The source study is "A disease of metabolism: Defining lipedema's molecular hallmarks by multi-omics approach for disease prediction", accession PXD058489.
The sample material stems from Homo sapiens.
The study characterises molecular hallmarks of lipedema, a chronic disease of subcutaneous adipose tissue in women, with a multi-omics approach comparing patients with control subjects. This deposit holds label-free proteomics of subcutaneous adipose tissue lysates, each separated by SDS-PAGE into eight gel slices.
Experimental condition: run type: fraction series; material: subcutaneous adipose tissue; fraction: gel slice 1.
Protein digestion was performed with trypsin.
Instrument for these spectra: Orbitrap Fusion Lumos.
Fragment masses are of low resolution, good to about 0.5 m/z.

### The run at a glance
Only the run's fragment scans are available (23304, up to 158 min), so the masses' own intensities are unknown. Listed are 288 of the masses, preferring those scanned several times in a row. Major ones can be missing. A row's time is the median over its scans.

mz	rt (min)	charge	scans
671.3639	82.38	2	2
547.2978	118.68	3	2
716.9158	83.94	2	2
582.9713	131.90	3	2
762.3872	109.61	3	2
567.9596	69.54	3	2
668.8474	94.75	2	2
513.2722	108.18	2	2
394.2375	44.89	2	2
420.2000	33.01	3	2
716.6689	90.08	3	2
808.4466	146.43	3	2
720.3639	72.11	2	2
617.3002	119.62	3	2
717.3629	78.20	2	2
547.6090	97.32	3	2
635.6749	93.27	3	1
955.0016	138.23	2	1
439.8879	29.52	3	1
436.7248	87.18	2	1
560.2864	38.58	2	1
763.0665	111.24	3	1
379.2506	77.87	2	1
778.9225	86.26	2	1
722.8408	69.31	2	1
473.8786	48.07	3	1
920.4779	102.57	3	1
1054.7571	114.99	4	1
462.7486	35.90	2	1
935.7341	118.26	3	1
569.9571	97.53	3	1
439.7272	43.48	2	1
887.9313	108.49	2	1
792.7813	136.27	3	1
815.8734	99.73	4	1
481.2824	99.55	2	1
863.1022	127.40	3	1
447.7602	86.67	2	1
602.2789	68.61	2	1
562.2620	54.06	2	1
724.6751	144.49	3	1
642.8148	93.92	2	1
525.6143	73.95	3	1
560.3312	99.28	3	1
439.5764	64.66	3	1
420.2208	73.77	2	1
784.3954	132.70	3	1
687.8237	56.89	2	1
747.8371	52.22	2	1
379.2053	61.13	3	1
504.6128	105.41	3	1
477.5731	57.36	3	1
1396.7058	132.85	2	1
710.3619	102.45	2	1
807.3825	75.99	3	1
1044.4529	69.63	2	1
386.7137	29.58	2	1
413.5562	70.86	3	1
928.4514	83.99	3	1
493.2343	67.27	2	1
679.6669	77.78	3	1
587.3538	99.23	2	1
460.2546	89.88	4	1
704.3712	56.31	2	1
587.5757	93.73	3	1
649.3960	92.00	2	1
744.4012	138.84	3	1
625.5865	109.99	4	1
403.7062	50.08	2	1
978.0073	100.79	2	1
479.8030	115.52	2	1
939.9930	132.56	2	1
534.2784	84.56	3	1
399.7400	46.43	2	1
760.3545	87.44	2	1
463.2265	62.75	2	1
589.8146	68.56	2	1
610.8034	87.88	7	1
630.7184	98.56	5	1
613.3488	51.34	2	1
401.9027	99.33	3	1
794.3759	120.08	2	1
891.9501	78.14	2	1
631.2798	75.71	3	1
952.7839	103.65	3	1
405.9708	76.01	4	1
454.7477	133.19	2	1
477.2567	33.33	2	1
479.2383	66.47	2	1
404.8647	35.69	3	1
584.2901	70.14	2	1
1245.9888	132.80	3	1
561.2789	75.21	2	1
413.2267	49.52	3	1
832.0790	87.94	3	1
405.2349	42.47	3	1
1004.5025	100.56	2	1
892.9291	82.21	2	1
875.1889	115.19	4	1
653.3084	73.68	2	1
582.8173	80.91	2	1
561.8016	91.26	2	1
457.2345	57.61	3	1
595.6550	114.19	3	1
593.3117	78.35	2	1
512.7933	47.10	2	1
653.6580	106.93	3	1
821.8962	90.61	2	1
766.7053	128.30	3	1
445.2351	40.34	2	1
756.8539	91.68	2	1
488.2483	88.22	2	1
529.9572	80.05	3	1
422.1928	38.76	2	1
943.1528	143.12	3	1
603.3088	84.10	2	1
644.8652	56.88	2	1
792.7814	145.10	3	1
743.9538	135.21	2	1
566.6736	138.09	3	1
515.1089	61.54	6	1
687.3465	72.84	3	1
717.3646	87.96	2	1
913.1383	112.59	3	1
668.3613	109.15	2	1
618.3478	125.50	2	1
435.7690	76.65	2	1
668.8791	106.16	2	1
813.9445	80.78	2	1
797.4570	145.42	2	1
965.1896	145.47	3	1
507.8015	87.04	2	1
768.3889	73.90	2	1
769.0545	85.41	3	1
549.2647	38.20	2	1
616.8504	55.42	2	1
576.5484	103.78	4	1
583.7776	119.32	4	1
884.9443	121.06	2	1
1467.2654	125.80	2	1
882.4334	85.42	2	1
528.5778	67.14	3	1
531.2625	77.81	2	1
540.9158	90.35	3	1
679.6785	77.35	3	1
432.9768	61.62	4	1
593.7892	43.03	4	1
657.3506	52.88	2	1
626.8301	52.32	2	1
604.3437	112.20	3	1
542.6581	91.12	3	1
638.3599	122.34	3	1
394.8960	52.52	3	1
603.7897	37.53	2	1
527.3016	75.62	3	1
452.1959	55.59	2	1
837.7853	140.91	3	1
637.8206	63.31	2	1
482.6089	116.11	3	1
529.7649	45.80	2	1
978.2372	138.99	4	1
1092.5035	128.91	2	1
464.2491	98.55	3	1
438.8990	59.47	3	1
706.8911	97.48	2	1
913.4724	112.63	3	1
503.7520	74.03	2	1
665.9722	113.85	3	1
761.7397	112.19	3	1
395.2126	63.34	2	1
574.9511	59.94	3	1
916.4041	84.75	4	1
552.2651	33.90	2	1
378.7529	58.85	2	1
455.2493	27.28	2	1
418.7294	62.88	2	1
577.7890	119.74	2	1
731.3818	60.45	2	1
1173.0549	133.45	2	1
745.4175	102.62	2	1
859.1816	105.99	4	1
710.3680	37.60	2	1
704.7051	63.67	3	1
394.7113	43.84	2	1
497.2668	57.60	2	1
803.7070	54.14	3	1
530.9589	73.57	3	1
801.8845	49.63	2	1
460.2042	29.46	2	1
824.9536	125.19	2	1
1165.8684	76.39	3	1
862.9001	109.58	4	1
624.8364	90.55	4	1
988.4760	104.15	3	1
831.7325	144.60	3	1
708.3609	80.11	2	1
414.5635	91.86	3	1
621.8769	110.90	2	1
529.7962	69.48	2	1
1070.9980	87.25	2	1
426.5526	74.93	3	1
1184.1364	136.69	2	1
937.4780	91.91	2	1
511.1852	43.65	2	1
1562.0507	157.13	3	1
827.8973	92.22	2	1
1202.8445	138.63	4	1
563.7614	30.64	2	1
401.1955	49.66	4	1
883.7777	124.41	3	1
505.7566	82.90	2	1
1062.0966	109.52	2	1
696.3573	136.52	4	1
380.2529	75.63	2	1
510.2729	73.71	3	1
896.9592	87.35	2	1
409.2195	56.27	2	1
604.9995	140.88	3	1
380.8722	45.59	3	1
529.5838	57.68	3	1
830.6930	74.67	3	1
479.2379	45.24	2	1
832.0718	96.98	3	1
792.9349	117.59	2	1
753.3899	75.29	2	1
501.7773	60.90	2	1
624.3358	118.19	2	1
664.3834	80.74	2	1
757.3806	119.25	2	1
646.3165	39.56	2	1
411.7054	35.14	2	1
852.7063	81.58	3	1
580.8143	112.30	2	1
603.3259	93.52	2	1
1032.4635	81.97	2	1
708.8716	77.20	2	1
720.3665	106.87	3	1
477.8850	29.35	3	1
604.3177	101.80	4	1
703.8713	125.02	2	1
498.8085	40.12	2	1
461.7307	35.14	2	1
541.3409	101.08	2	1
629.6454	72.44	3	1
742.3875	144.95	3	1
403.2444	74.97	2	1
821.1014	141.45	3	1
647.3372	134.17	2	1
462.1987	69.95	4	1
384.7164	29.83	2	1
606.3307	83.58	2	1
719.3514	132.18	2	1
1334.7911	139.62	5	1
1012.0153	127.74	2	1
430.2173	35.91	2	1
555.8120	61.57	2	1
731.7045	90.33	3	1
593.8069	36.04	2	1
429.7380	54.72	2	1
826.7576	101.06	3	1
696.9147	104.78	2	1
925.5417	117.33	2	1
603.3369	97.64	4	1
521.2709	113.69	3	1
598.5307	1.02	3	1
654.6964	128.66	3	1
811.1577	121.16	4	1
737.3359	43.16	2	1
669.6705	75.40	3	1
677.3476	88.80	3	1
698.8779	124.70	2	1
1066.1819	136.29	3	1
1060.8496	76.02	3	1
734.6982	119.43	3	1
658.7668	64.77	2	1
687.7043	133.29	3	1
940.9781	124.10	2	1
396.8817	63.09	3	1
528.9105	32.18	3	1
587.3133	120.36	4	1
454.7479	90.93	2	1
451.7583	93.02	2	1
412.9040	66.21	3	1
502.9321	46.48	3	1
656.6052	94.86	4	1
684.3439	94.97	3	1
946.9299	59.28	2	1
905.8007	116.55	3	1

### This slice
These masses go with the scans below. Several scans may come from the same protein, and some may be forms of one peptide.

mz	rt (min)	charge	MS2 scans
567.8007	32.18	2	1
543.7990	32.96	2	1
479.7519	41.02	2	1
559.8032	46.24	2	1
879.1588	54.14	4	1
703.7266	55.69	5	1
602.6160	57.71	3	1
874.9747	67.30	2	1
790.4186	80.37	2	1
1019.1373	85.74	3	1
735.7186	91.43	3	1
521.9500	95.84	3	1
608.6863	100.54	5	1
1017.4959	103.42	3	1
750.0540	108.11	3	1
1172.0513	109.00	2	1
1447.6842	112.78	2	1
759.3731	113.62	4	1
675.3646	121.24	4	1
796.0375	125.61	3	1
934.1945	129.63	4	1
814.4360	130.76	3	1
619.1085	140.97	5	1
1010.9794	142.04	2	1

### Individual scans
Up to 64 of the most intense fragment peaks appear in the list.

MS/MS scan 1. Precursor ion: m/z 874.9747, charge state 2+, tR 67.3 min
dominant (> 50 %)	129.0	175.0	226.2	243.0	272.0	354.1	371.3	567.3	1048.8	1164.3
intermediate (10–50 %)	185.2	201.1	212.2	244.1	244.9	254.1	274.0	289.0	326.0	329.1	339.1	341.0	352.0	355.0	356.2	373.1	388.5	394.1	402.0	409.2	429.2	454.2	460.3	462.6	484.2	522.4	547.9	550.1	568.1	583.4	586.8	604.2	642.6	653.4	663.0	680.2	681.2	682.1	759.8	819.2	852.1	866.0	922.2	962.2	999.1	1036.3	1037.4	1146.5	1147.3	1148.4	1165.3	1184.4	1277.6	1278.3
Hits:
1. KNQTLQNEILGHTPR (0.99)
Labelled peaks:
y1: 175.0
b2: 243.0
y2: 272.0
b3-NH3: 354.1
b3: 371.3
y3: 373.1
y5-NH3: 550.1
y5: 567.3
y5 iso1: 568.1
y6: 680.2
precursor-H2O^2: 866.0
y8: 922.2
y9: 1036.3
y10-H2O: 1146.5
y10: 1164.3
y10 iso1: 1165.3
y11: 1277.6

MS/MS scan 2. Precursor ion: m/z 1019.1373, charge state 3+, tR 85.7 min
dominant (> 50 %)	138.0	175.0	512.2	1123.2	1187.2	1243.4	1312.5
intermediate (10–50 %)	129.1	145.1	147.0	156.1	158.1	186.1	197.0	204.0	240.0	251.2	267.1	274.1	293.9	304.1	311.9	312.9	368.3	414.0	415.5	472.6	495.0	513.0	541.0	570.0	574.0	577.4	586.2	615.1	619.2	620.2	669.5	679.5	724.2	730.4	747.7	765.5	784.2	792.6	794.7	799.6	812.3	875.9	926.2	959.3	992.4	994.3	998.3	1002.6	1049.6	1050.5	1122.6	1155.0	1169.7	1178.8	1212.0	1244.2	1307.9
Hits:
1. GVM(ox)EHLEQQAQGFPEEFRDSPDVTHR (0.99)
Labelled peaks:
a2: 129.1
y1-NH3: 158.1
y1: 175.0
b3: 304.1
y4: 512.2
y4 iso1: 513.0
b5 or b10^2: 570.0
y10^2: 615.1
y6: 724.2
y13^2: 792.6
b7: 812.3
y16^2: 959.3
y17^2: 994.3
y19^2: 1122.6
b19^2: 1123.2
y20^2: 1187.2
y21^2: 1243.4
y22^2: 1312.5

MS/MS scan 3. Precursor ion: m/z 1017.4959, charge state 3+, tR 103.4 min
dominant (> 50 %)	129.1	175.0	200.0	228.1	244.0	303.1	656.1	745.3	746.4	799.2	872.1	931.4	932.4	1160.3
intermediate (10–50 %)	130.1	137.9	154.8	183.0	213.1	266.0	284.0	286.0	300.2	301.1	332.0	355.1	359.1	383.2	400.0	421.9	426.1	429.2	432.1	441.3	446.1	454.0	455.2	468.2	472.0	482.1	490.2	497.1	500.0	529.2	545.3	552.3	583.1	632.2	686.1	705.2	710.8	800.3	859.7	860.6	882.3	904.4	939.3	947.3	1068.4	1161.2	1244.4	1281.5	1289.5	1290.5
Hits:
1. KEELGELFAQVPSM(ox)GEEGGDADLSIEKR (0.99)
Labelled peaks:
y1: 175.0
y2-NH3: 286.0
y2: 303.1
a3: 359.1
b7^2: 400.0
y3: 432.1
a4: 472.0
b4-H2O: 482.1
b4: 500.0
a5: 529.2
y4: 545.3
y10^2: 552.3
y5: 632.2
b6: 686.1
y6: 745.3
y6 iso1: 746.4
b7: 799.2
b7 iso1: 800.3
y7: 860.6
y17^2: 904.4
y8: 931.4
y11: 1160.3
y11 iso1: 1161.2
b11: 1244.4
y12: 1289.5
y12 iso1: 1290.5

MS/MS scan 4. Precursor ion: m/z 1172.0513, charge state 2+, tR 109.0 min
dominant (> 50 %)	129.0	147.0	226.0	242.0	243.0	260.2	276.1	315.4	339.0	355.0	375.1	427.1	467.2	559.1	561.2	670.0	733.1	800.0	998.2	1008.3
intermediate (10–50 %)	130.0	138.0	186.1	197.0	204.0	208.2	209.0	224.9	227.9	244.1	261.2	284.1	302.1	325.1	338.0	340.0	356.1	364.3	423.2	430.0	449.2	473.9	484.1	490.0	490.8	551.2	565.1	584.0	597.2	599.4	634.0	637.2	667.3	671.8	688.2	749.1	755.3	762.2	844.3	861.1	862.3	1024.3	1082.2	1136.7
Hits:
1. KNLQDAENFFQFQGDADDLK (0.99)
Labelled peaks:
y1-H2O: 129.0
y1: 147.0
b2-NH3: 226.0
y2-H2O: 242.0
b2: 243.0
y2: 260.2
y3: 375.1
b4-NH3: 467.2
b4: 484.1
y4: 490.0
y5: 561.2
y7: 733.1
y8: 861.1
y9: 1008.3

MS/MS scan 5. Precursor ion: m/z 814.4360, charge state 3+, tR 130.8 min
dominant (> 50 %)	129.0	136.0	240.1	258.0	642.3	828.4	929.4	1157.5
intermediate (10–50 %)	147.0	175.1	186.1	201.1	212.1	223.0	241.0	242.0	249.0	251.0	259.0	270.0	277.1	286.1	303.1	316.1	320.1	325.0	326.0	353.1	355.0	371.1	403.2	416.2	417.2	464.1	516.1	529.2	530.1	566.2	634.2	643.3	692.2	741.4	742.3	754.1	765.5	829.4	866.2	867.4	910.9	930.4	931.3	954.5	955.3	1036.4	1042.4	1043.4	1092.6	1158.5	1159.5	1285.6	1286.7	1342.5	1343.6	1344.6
Hits:
1. EQIYSSLDYGKDLTSVLILQR (0.99)
Labelled peaks:
Y immonium: 136.0
y1: 175.1
b2-H2O: 240.1
b2: 258.0
y2: 303.1
b3-H2O: 353.1
b3: 371.1
y3: 416.2
y3 iso1: 417.2
b4-H2O: 516.1
y4: 529.2
y4 iso1: 530.1
y5: 642.3
y6: 741.4
y6 iso1: 742.3
y7: 828.4
y7 iso1: 829.4
y15^2: 867.4
y16^2: 910.9
y8: 929.4
y8 iso1: 930.4
y17^2: 954.5
y18^2: 1036.4
y9: 1042.4
y9 iso1: 1043.4
y19^2: 1092.6
y10: 1157.5
y10 iso1: 1158.5
y11: 1285.6
y11 iso1: 1286.7
y12: 1342.5
y12 iso1: 1343.6

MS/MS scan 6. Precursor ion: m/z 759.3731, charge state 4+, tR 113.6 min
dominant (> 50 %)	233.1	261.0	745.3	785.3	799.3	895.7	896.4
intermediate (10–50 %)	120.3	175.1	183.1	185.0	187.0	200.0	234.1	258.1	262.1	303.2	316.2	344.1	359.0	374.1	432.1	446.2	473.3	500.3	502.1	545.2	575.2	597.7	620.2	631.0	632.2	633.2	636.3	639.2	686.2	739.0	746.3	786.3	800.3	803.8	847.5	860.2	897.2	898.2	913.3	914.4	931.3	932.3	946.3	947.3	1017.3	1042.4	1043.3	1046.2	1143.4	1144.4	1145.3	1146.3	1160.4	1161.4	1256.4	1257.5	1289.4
Relative to scan 3, the neutral mass is about 16.00 Da lighter. The peaks in common include that scan's y3, y4, y5, y6, y7, y8, y11 and y12. Moved by the same mass, divided by the ion's charge: that scan's y17^2 to 896.4.
Hits:
1. KEELGELFAQVPSMGEEGGDADLSIEKR (0.99)
Labelled peaks:
y1: 175.1
b2: 258.1
y2: 303.2
a3: 359.0
y3: 432.1
b4 or b9-H2O^2: 500.3
y4: 545.2
y17^3: 597.7
y5: 632.2
y5 iso1: 633.2
b6: 686.2
y6: 745.3
y6 iso1: 746.3
b7: 799.3
b7 iso1: 800.3
y15^2: 803.8
y16^2: 847.5
y7: 860.2
y17^2: 896.4
y8-H2O: 913.3
y8-NH3: 914.4
y8: 931.3
y8 iso1: 932.3
b8: 946.3
b8 iso1: 947.3
b9: 1017.3
y9: 1046.2
y11-NH3: 1143.4
b10 or b22^2: 1145.3
y11: 1160.4
y11 iso1: 1161.4
y12: 1289.4

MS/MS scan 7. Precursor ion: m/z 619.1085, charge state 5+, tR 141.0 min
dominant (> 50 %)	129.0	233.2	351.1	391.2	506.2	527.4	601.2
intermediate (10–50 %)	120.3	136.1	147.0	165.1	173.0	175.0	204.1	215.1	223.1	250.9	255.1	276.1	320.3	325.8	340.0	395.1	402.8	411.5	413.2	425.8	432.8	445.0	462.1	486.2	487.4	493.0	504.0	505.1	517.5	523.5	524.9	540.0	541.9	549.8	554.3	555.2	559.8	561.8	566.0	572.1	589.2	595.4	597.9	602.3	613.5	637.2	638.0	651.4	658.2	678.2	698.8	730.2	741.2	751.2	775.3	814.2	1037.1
Hits:
1. LFQDM(ox)LHSIDWMDEIKAHLLSAEFGK at M+1 (0.50)
2. LFQDMLHSIDWM(ox)DEIKAHLLSAEFGK at M+1 (0.35)
Same sequence; the site is what is uncertain.
Labelled peaks for the leading candidate:
F immonium: 120.3
y1-H2O: 129.0
y1: 147.0
y2: 204.1
a2: 233.2
y3: 351.1
b4-H2O: 486.2
b5: 651.4
y7: 751.2
y21^3: 814.2

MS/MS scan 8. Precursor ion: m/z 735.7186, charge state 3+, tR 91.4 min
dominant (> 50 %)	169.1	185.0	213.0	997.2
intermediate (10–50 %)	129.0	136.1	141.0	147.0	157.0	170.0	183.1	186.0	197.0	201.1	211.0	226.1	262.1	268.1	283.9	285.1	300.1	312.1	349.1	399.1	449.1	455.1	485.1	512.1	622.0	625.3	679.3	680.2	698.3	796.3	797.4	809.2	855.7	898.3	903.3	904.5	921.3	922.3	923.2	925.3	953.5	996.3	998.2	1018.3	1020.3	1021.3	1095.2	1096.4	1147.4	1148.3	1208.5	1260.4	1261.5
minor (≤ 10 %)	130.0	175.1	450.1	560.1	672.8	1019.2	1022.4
Hits:
1. VLSPVDSGNKLVAEGNLYSDK (0.99)
Labelled peaks:
y1-H2O: 129.0
Y immonium: 136.1
y1: 147.0
y3^2: 175.1
a2: 185.0
b2: 213.0
y2: 262.1
b3: 300.1
y3: 349.1
y4: 512.1
y5: 625.3
b7: 698.3
y7: 796.3
y16^2: 855.7
y8: 925.3
y18^2: 953.5
y9: 996.3
y19^2 or b10: 997.2
y10: 1095.2
y10 iso1: 1096.4
y11: 1208.5

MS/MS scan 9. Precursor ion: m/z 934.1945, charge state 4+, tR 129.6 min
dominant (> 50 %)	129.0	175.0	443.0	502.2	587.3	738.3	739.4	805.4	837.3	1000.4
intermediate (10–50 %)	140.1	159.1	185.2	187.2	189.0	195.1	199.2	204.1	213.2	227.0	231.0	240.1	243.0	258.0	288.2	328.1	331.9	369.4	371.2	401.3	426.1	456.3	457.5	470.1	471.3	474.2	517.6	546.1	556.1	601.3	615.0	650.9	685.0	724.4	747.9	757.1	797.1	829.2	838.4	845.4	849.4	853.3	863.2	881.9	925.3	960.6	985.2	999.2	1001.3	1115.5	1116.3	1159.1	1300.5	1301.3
Hits:
1. ETDDLEQWISEKELVASSPEM(ox)GQDFDHVTLLR (0.90)
Labelled peaks:
W immonium: 159.1
y1: 175.0
b2: 231.0
y2: 288.2
y3: 401.3
b4-H2O: 443.0
y4: 502.2
b5-H2O: 556.1
y5: 601.3
y11^2: 650.9
y12^2: 724.4
y6: 738.3
y6 iso1: 739.4
y14^2: 837.3
y7: 853.3
y8: 1000.4
y8 iso1: 1001.3
y9: 1115.5
y11: 1300.5
y11 iso1: 1301.3

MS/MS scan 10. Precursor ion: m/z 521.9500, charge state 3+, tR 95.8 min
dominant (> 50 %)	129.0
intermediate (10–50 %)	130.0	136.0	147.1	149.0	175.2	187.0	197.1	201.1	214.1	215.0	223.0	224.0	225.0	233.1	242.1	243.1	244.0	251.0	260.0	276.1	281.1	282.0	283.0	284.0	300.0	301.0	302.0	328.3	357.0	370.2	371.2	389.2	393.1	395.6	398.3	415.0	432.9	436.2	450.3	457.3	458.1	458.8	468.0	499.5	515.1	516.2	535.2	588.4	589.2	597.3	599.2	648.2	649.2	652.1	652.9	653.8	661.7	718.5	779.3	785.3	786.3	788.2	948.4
Hits:
1. KLENMYHLFQLK (0.99)
Labelled peaks:
y1-H2O: 129.0
Y immonium: 136.0
y1: 147.1
a2: 214.1
b2: 242.1
y2-NH3 or b4^2: 243.1
y2: 260.0
b3: 371.2
b7^2: 458.8
b8^2: 515.1
y4: 535.2
y9^2: 597.3
y5: 648.2
y5 iso1: 649.2
y10^2: 661.7
y11^2: 718.5
b6: 779.3
y6: 785.3
y6 iso1: 786.3
y7: 948.4

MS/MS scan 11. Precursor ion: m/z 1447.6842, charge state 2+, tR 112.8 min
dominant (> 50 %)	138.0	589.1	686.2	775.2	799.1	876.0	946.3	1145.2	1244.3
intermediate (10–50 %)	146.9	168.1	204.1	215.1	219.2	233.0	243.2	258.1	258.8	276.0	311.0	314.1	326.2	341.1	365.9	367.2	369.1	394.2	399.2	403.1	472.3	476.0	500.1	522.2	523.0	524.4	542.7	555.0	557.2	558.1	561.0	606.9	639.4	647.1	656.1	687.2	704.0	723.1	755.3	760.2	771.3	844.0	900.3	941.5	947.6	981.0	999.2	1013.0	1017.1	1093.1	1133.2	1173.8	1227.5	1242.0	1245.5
Compared with scan 3, this peptide measures about 156.11 Da lighter. Recurring here: scan 3's b4, b6 and b7. Moved by the same mass: that scan's y2 to 146.9 (y1 here), y3 to 276.0 (y2 here), y5 to 476.0 (y4 here), y6 to 589.1 (y5 here), y7 to 704.0 (y6 here).
Hits:
1. KEELGELFAQVPSM(ox)GEEGGDADLSIEK (0.98)
Labelled peaks:
y1: 146.9
b2: 258.1
y2-NH3: 258.8
y2: 276.0
y4: 476.0
b4: 500.1
b5: 557.2
y5: 589.1
b6: 686.2
b6 iso1: 687.2
y6: 704.0
y7: 775.2
b7: 799.1
b8: 946.3
b9-H2O: 999.2
b9: 1017.1
y11: 1133.2
b10: 1145.2
b11-NH3: 1227.5

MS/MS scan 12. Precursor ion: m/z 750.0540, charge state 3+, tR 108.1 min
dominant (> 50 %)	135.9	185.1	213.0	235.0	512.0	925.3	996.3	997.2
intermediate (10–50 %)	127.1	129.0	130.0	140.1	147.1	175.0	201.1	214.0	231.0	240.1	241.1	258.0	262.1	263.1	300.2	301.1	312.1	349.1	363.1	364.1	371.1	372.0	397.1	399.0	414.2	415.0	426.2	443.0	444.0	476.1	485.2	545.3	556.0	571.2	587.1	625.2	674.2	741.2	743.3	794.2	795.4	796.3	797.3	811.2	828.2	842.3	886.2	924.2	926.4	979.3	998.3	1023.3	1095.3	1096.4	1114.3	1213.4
Hits: no peptide assigned

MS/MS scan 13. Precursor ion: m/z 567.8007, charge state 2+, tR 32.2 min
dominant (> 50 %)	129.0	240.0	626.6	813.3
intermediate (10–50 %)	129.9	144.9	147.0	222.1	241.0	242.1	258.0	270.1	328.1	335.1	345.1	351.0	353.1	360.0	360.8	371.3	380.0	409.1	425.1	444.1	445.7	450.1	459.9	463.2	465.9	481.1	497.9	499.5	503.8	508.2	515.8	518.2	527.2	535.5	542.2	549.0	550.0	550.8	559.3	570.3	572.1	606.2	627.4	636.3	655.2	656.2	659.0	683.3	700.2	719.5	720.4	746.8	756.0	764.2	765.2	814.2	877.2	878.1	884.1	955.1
Hits:
1. EKLQQVM(ox)SR (0.99)
Labelled peaks:
b2-H2O: 240.0
b2: 258.0
b3-H2O: 353.1
b3: 371.3
y3: 409.1
y4: 508.2
y5: 636.3
y6: 764.2
y6 iso1: 765.2
y7: 877.2
y7 iso1: 878.1

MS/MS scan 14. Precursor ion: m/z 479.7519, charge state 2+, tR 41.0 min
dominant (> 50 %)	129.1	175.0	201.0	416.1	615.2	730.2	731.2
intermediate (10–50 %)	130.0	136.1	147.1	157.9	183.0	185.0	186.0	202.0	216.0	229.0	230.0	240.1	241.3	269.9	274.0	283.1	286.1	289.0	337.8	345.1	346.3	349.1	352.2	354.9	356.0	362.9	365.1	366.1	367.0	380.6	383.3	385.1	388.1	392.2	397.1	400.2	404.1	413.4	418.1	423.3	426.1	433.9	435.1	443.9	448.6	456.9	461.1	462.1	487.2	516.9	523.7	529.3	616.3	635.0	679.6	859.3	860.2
Hits:
1. VEDQVNVR (0.99)
Labelled peaks:
y1: 175.0
a2: 201.0
b2: 229.0
y2: 274.0
y3: 388.1
y4: 487.2
y5: 615.2
y5 iso1: 616.3
y6: 730.2
y6 iso1: 731.2
y7: 859.3

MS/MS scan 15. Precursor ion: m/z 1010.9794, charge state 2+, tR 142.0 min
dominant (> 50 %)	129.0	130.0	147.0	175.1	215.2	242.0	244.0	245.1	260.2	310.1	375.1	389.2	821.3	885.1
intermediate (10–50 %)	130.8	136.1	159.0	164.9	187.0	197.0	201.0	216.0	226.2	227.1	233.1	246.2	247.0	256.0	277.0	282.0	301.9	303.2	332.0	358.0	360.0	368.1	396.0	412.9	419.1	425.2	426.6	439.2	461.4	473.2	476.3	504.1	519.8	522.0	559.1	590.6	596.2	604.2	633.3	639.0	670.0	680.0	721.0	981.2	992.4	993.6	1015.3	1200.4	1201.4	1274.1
Hits:
1. LFQDMLHSIDWMDEIK (0.90)
Labelled peaks:
y1-H2O: 129.0
y1: 147.0
W immonium: 159.0
a2: 233.1
y2-H2O: 242.0
y2: 260.2
y3 or b3: 389.2
y4 or b4: 504.1
y6: 821.3
b10: 1200.4

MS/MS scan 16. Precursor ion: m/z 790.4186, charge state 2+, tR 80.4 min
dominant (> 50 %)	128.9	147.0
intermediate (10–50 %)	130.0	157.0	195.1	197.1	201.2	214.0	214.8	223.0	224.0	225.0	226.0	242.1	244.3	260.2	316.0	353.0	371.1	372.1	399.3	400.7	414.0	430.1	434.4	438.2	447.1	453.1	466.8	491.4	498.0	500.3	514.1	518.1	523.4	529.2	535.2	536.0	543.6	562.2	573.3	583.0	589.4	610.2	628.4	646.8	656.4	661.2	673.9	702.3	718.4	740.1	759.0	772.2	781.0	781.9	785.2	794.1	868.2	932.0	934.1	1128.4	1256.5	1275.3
Against scan 10, this peptide measures about 15.99 Da heavier. The peaks in common include that scan's b2, b3, y1, y2 and y4. Moved by the same mass, divided by the ion's charge: that scan's b7^2 to 466.8.
Hits:
1. KLENM(ox)YHLFQLK (0.99)
Labelled peaks:
y1-H2O: 128.9
y1: 147.0
b2: 242.1
y2: 260.2
b3: 371.1
b7^2: 466.8
y4: 535.2
b10^2 or y10-H2O^2: 661.2

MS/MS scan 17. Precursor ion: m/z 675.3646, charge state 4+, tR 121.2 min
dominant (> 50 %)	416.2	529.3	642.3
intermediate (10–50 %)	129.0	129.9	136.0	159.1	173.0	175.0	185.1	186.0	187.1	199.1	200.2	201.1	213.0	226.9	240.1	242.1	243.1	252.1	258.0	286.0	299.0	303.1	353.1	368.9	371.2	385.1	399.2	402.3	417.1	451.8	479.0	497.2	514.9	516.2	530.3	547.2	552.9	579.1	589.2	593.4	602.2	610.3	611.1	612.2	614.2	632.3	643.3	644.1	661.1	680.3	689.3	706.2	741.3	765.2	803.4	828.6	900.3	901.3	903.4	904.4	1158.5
Relative to scan 5, this peptide measures about 257.14 Da heavier. The peaks in common include scan 5's y1, y2, y3, y4, y5, y6 and y7.
Hits:
1. EKEQIYSSLDYGKDLTSVLILQR (0.99)
Labelled peaks:
Y immonium: 136.0
y1: 175.0
b2: 258.0
y2: 303.1
y6^2: 371.2
y3-NH3: 399.2
y3: 416.2
y3 iso1: 417.1
b4-H2O: 497.2
y4: 529.3
y4 iso1: 530.3
b5-H2O: 610.3
y5: 642.3
y6: 741.3
y7: 828.6

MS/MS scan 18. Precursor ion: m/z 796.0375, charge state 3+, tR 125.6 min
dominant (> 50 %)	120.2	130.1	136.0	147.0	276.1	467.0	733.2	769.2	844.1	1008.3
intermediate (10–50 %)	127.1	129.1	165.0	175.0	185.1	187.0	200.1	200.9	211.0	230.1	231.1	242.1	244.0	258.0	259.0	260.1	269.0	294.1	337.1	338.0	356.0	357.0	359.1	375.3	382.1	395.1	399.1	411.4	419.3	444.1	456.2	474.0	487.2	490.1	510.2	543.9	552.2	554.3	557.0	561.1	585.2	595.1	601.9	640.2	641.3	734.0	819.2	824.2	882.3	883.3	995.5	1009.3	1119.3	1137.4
Relative to scan 4, the neutral mass is about 43.00 Da heavier. The peaks in common include scan 4's y1, y2, y4, y5, y7 and y9.
Hits:
1. K(carb)NLQDAENFFQFQGDADDLK (0.65)
2. (carb)-KNLQDAENFFQFQGDADDLK (0.20)
Same sequence; the site is what is uncertain.
Labelled peaks for the leading candidate:
y1: 147.0
b3^2: 200.1
y2-H2O: 242.1
a2: 258.0
y2: 260.1
b6^2: 357.0
b3: 399.1
y4: 490.1
b9^2: 552.2
y5: 561.1
y7: 733.2
y7 iso1: 734.0
b7-H2O: 824.2
y9: 1008.3
y9 iso1: 1009.3

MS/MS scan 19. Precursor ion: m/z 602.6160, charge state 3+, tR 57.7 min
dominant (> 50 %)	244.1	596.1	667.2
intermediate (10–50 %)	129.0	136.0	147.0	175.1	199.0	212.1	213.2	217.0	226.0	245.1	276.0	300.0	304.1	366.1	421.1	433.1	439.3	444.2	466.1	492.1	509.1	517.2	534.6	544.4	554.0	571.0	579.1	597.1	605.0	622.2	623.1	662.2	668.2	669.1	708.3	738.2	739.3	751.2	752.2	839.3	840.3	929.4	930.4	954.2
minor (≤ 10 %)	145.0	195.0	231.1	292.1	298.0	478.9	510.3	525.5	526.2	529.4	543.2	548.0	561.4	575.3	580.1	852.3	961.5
Hits:
1. K(carb)HEAIETDTAAYEER (0.50)
2. (carb)-KHEAIETDTAAYEER (0.25)
Same sequence; the site is what is uncertain.
Labelled peaks for the leading candidate:
Y immonium: 136.0
y1: 175.1
y3^2: 217.0
b2-NH3: 292.1
y2: 304.1
b3-NH3: 421.1
y3: 433.1
b4-NH3: 492.1
b4: 509.1
b9^2: 534.6
y4-NH3: 579.1
y4-NH3 iso1: 580.1
y4: 596.1
y4 iso1: 597.1
b5: 622.2
b5 iso1: 623.1
y5: 667.2
y5 iso1: 668.2
y6: 738.2
y6 iso1: 739.3
b6: 751.2
b6 iso1: 752.2
y7: 839.3
y7 iso1: 840.3
b7: 852.3
y8: 954.2

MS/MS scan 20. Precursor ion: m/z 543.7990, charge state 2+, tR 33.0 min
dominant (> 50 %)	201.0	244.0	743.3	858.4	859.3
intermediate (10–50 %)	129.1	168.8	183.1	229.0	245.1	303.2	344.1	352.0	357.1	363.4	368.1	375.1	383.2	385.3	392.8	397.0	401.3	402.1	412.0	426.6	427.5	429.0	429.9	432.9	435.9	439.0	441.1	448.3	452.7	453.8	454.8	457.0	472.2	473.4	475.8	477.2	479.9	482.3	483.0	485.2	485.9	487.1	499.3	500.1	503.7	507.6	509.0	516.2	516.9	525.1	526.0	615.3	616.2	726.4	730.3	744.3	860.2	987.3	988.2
Against scan 14, this peptide measures about 128.09 Da heavier. Shared peaks include scan 14's b2. Shifted by that mass: scan 14's y1 to 303.2 (y2 here), y2 to 402.1 (y3 here), y3 to 516.2 (y4 here), y4 to 615.3 (y5 here), y5 to 743.3 (y6 here).
Hits:
1. VEDQVNVRK (0.99)
Labelled peaks:
y1-H2O: 129.1
a2: 201.0
b2: 229.0
y2: 303.2
b3: 344.1
y3: 402.1
b4: 472.2
y4: 516.2
y5: 615.3
y5 iso1: 616.2
y6: 743.3
y6 iso1: 744.3
y7: 858.4
y8: 987.3
y8 iso1: 988.2

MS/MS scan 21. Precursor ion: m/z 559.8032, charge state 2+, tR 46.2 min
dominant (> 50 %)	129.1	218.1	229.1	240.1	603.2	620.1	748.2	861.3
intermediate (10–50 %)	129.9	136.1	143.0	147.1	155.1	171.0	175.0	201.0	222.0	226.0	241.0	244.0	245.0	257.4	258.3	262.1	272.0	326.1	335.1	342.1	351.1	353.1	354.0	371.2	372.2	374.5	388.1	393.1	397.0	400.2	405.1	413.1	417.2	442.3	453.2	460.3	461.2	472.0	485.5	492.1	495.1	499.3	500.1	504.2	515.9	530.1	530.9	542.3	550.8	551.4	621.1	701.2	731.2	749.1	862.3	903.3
Relative to scan 13, the neutral mass is about 16.00 Da lighter. Shared peaks include that scan's b3. Moved by the same mass: scan 13's y3 to 393.1, y4 to 492.1, y5 to 620.1, y6 to 748.2, y7 to 861.3.
Hits:
1. EKLQQVMSR (0.99)
Labelled peaks:
y1: 175.0
b2-H2O: 240.1
y2-H2O: 244.0
y2: 262.1
b3-H2O: 353.1
b3-NH3: 354.0
b3: 371.2
y6^2: 374.5
y3: 393.1
y4: 492.1
b4: 499.3
precursor-H2O^2: 550.8
y5: 620.1
y6-NH3: 731.2
y6: 748.2
y6 iso1: 749.1
y7: 861.3
y7 iso1: 862.3

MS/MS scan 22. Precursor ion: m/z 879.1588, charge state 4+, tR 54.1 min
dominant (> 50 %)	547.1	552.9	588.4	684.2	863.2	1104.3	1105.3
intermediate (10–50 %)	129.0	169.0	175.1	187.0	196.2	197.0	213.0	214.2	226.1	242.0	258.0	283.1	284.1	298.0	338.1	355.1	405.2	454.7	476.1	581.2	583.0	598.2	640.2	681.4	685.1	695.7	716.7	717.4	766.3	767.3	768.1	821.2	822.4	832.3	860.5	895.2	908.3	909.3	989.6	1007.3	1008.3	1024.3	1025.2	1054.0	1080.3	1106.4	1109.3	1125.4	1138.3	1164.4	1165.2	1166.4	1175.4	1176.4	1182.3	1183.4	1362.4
Hits:
1. QIAERPAEETGPQEEEGETAGEAPVSHHAATER (0.99)
Labelled peaks:
y1: 175.1
a2: 214.2
b2: 242.0
y3: 405.2
y8^2: 454.7
y4: 476.1
y5: 547.1
y10^2: 552.9
b5-NH3: 581.2
y11^2: 588.4
b5: 598.2
b12^2: 640.2
y13^2: 681.4
y6: 684.2
y6 iso1: 685.1
y14^2: 716.7
b7: 766.3
y15^2: 767.3
y7: 821.2
y16^2: 832.3
y17^2: 860.5
b8: 895.2
y8: 908.3
y8 iso1: 909.3
y19^2 or b28^3: 989.6
y9: 1007.3
y9 iso1: 1008.3
b9: 1024.3
b9 iso1: 1025.2
y20^2: 1054.0
y10: 1104.3
b10: 1125.4
b11-H2O: 1164.4
y22^2: 1166.4
y11: 1175.4
y11 iso1: 1176.4
b11: 1182.3
b11 iso1: 1183.4

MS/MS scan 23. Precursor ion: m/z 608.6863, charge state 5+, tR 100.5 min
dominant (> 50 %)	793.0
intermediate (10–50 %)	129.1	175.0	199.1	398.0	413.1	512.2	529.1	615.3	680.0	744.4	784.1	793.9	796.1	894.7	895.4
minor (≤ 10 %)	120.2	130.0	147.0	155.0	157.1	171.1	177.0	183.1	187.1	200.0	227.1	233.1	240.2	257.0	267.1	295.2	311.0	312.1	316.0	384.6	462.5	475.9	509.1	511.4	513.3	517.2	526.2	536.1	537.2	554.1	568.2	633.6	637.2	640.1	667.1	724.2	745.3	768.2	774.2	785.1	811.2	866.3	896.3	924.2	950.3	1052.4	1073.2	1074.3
Against scan 2, this peptide measures about 15.99 Da lighter. The peaks in common include scan 2's y1, y4, y6, y10^2 and y13^2.
Hits:
1. GVMEHLEQQAQGFPEEFRDSPDVTHR (0.99)
Labelled peaks:
a2: 129.1
b2 or y1-H2O: 157.1
y1: 175.0
y4^2: 257.0
y2: 312.1
y3: 413.1
y4: 512.2
y13^3: 529.1
b5-H2O: 536.1
b5: 554.1
y10^2: 615.3
b6: 667.1
y11^2: 680.0
y6: 724.2
y12^2: 744.4
y13^2: 793.0
y7: 811.2
y14^2: 866.3
y15^2: 894.7
b8: 924.2
b9: 1052.4

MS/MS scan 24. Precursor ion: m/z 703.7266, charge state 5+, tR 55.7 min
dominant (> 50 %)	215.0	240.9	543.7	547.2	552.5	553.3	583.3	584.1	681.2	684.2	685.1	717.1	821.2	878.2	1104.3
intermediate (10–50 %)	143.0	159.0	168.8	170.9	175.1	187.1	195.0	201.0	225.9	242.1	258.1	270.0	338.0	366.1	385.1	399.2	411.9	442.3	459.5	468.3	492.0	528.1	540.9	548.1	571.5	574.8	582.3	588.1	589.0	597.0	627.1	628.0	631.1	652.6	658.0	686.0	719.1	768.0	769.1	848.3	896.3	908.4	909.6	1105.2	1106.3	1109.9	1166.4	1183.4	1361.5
Hits: unknown

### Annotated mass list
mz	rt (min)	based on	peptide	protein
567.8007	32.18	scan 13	EKLQQVM(ox)SR	SPTB
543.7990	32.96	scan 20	VEDQVNVRK	SPTB
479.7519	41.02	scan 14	VEDQVNVR	SPTB
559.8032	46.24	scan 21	EKLQQVMSR	SPTB
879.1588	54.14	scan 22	QIAERPAEETGPQEEEGETAGEAPVSHHAATER	SPTB
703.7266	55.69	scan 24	no label	-
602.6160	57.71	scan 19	K(carb)HEAIETDTAAYEER (uncertain)	SPTB, if the peptide is right
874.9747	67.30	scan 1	KNQTLQNEILGHTPR	SPTB
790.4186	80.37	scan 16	KLENM(ox)YHLFQLK	SPTB
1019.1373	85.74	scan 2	GVM(ox)EHLEQQAQGFPEEFRDSPDVTHR	SPTB
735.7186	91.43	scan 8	VLSPVDSGNKLVAEGNLYSDK	SPTB
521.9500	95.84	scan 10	KLENMYHLFQLK	SPTB
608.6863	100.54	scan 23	GVMEHLEQQAQGFPEEFRDSPDVTHR	SPTB
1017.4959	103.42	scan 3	KEELGELFAQVPSM(ox)GEEGGDADLSIEKR	SPTB
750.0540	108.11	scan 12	no label	-
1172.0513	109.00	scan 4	KNLQDAENFFQFQGDADDLK	SPTB
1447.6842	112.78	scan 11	KEELGELFAQVPSM(ox)GEEGGDADLSIEK	SPTB
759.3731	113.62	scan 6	KEELGELFAQVPSMGEEGGDADLSIEKR	SPTB
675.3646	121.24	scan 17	EKEQIYSSLDYGKDLTSVLILQR	SPTB
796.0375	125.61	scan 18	K(carb)NLQDAENFFQFQGDADDLK (site uncertain)	SPTB
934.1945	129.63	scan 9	ETDDLEQWISEKELVASSPEM(ox)GQDFDHVTLLR	SPTB
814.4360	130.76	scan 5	EQIYSSLDYGKDLTSVLILQR	SPTB
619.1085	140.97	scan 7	LFQDM(ox)LHSIDWMDEIKAHLLSAEFGK at M+1 (site uncertain)	SPTB
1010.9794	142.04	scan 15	LFQDMLHSIDWMDEIK	SPTB

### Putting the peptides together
- Scans 1, 2, 3, 4, 5, 6, 7, 8, 9, 10, 11, 13, 14, 15, 16, 17, 18, 20, 21, 22 and 23: 16 peptides of Spectrin beta chain, erythrocytic (SPTB, P11277). These scans cover residues 533-558, 655-677, 737-756, 797-822, 1224-1244, 1424-1459, 1519-1533, 1685-1696, 1698-1729, 1982-1990 and 2080-2112 of its 2137 residues. Scan 19 may belong here too.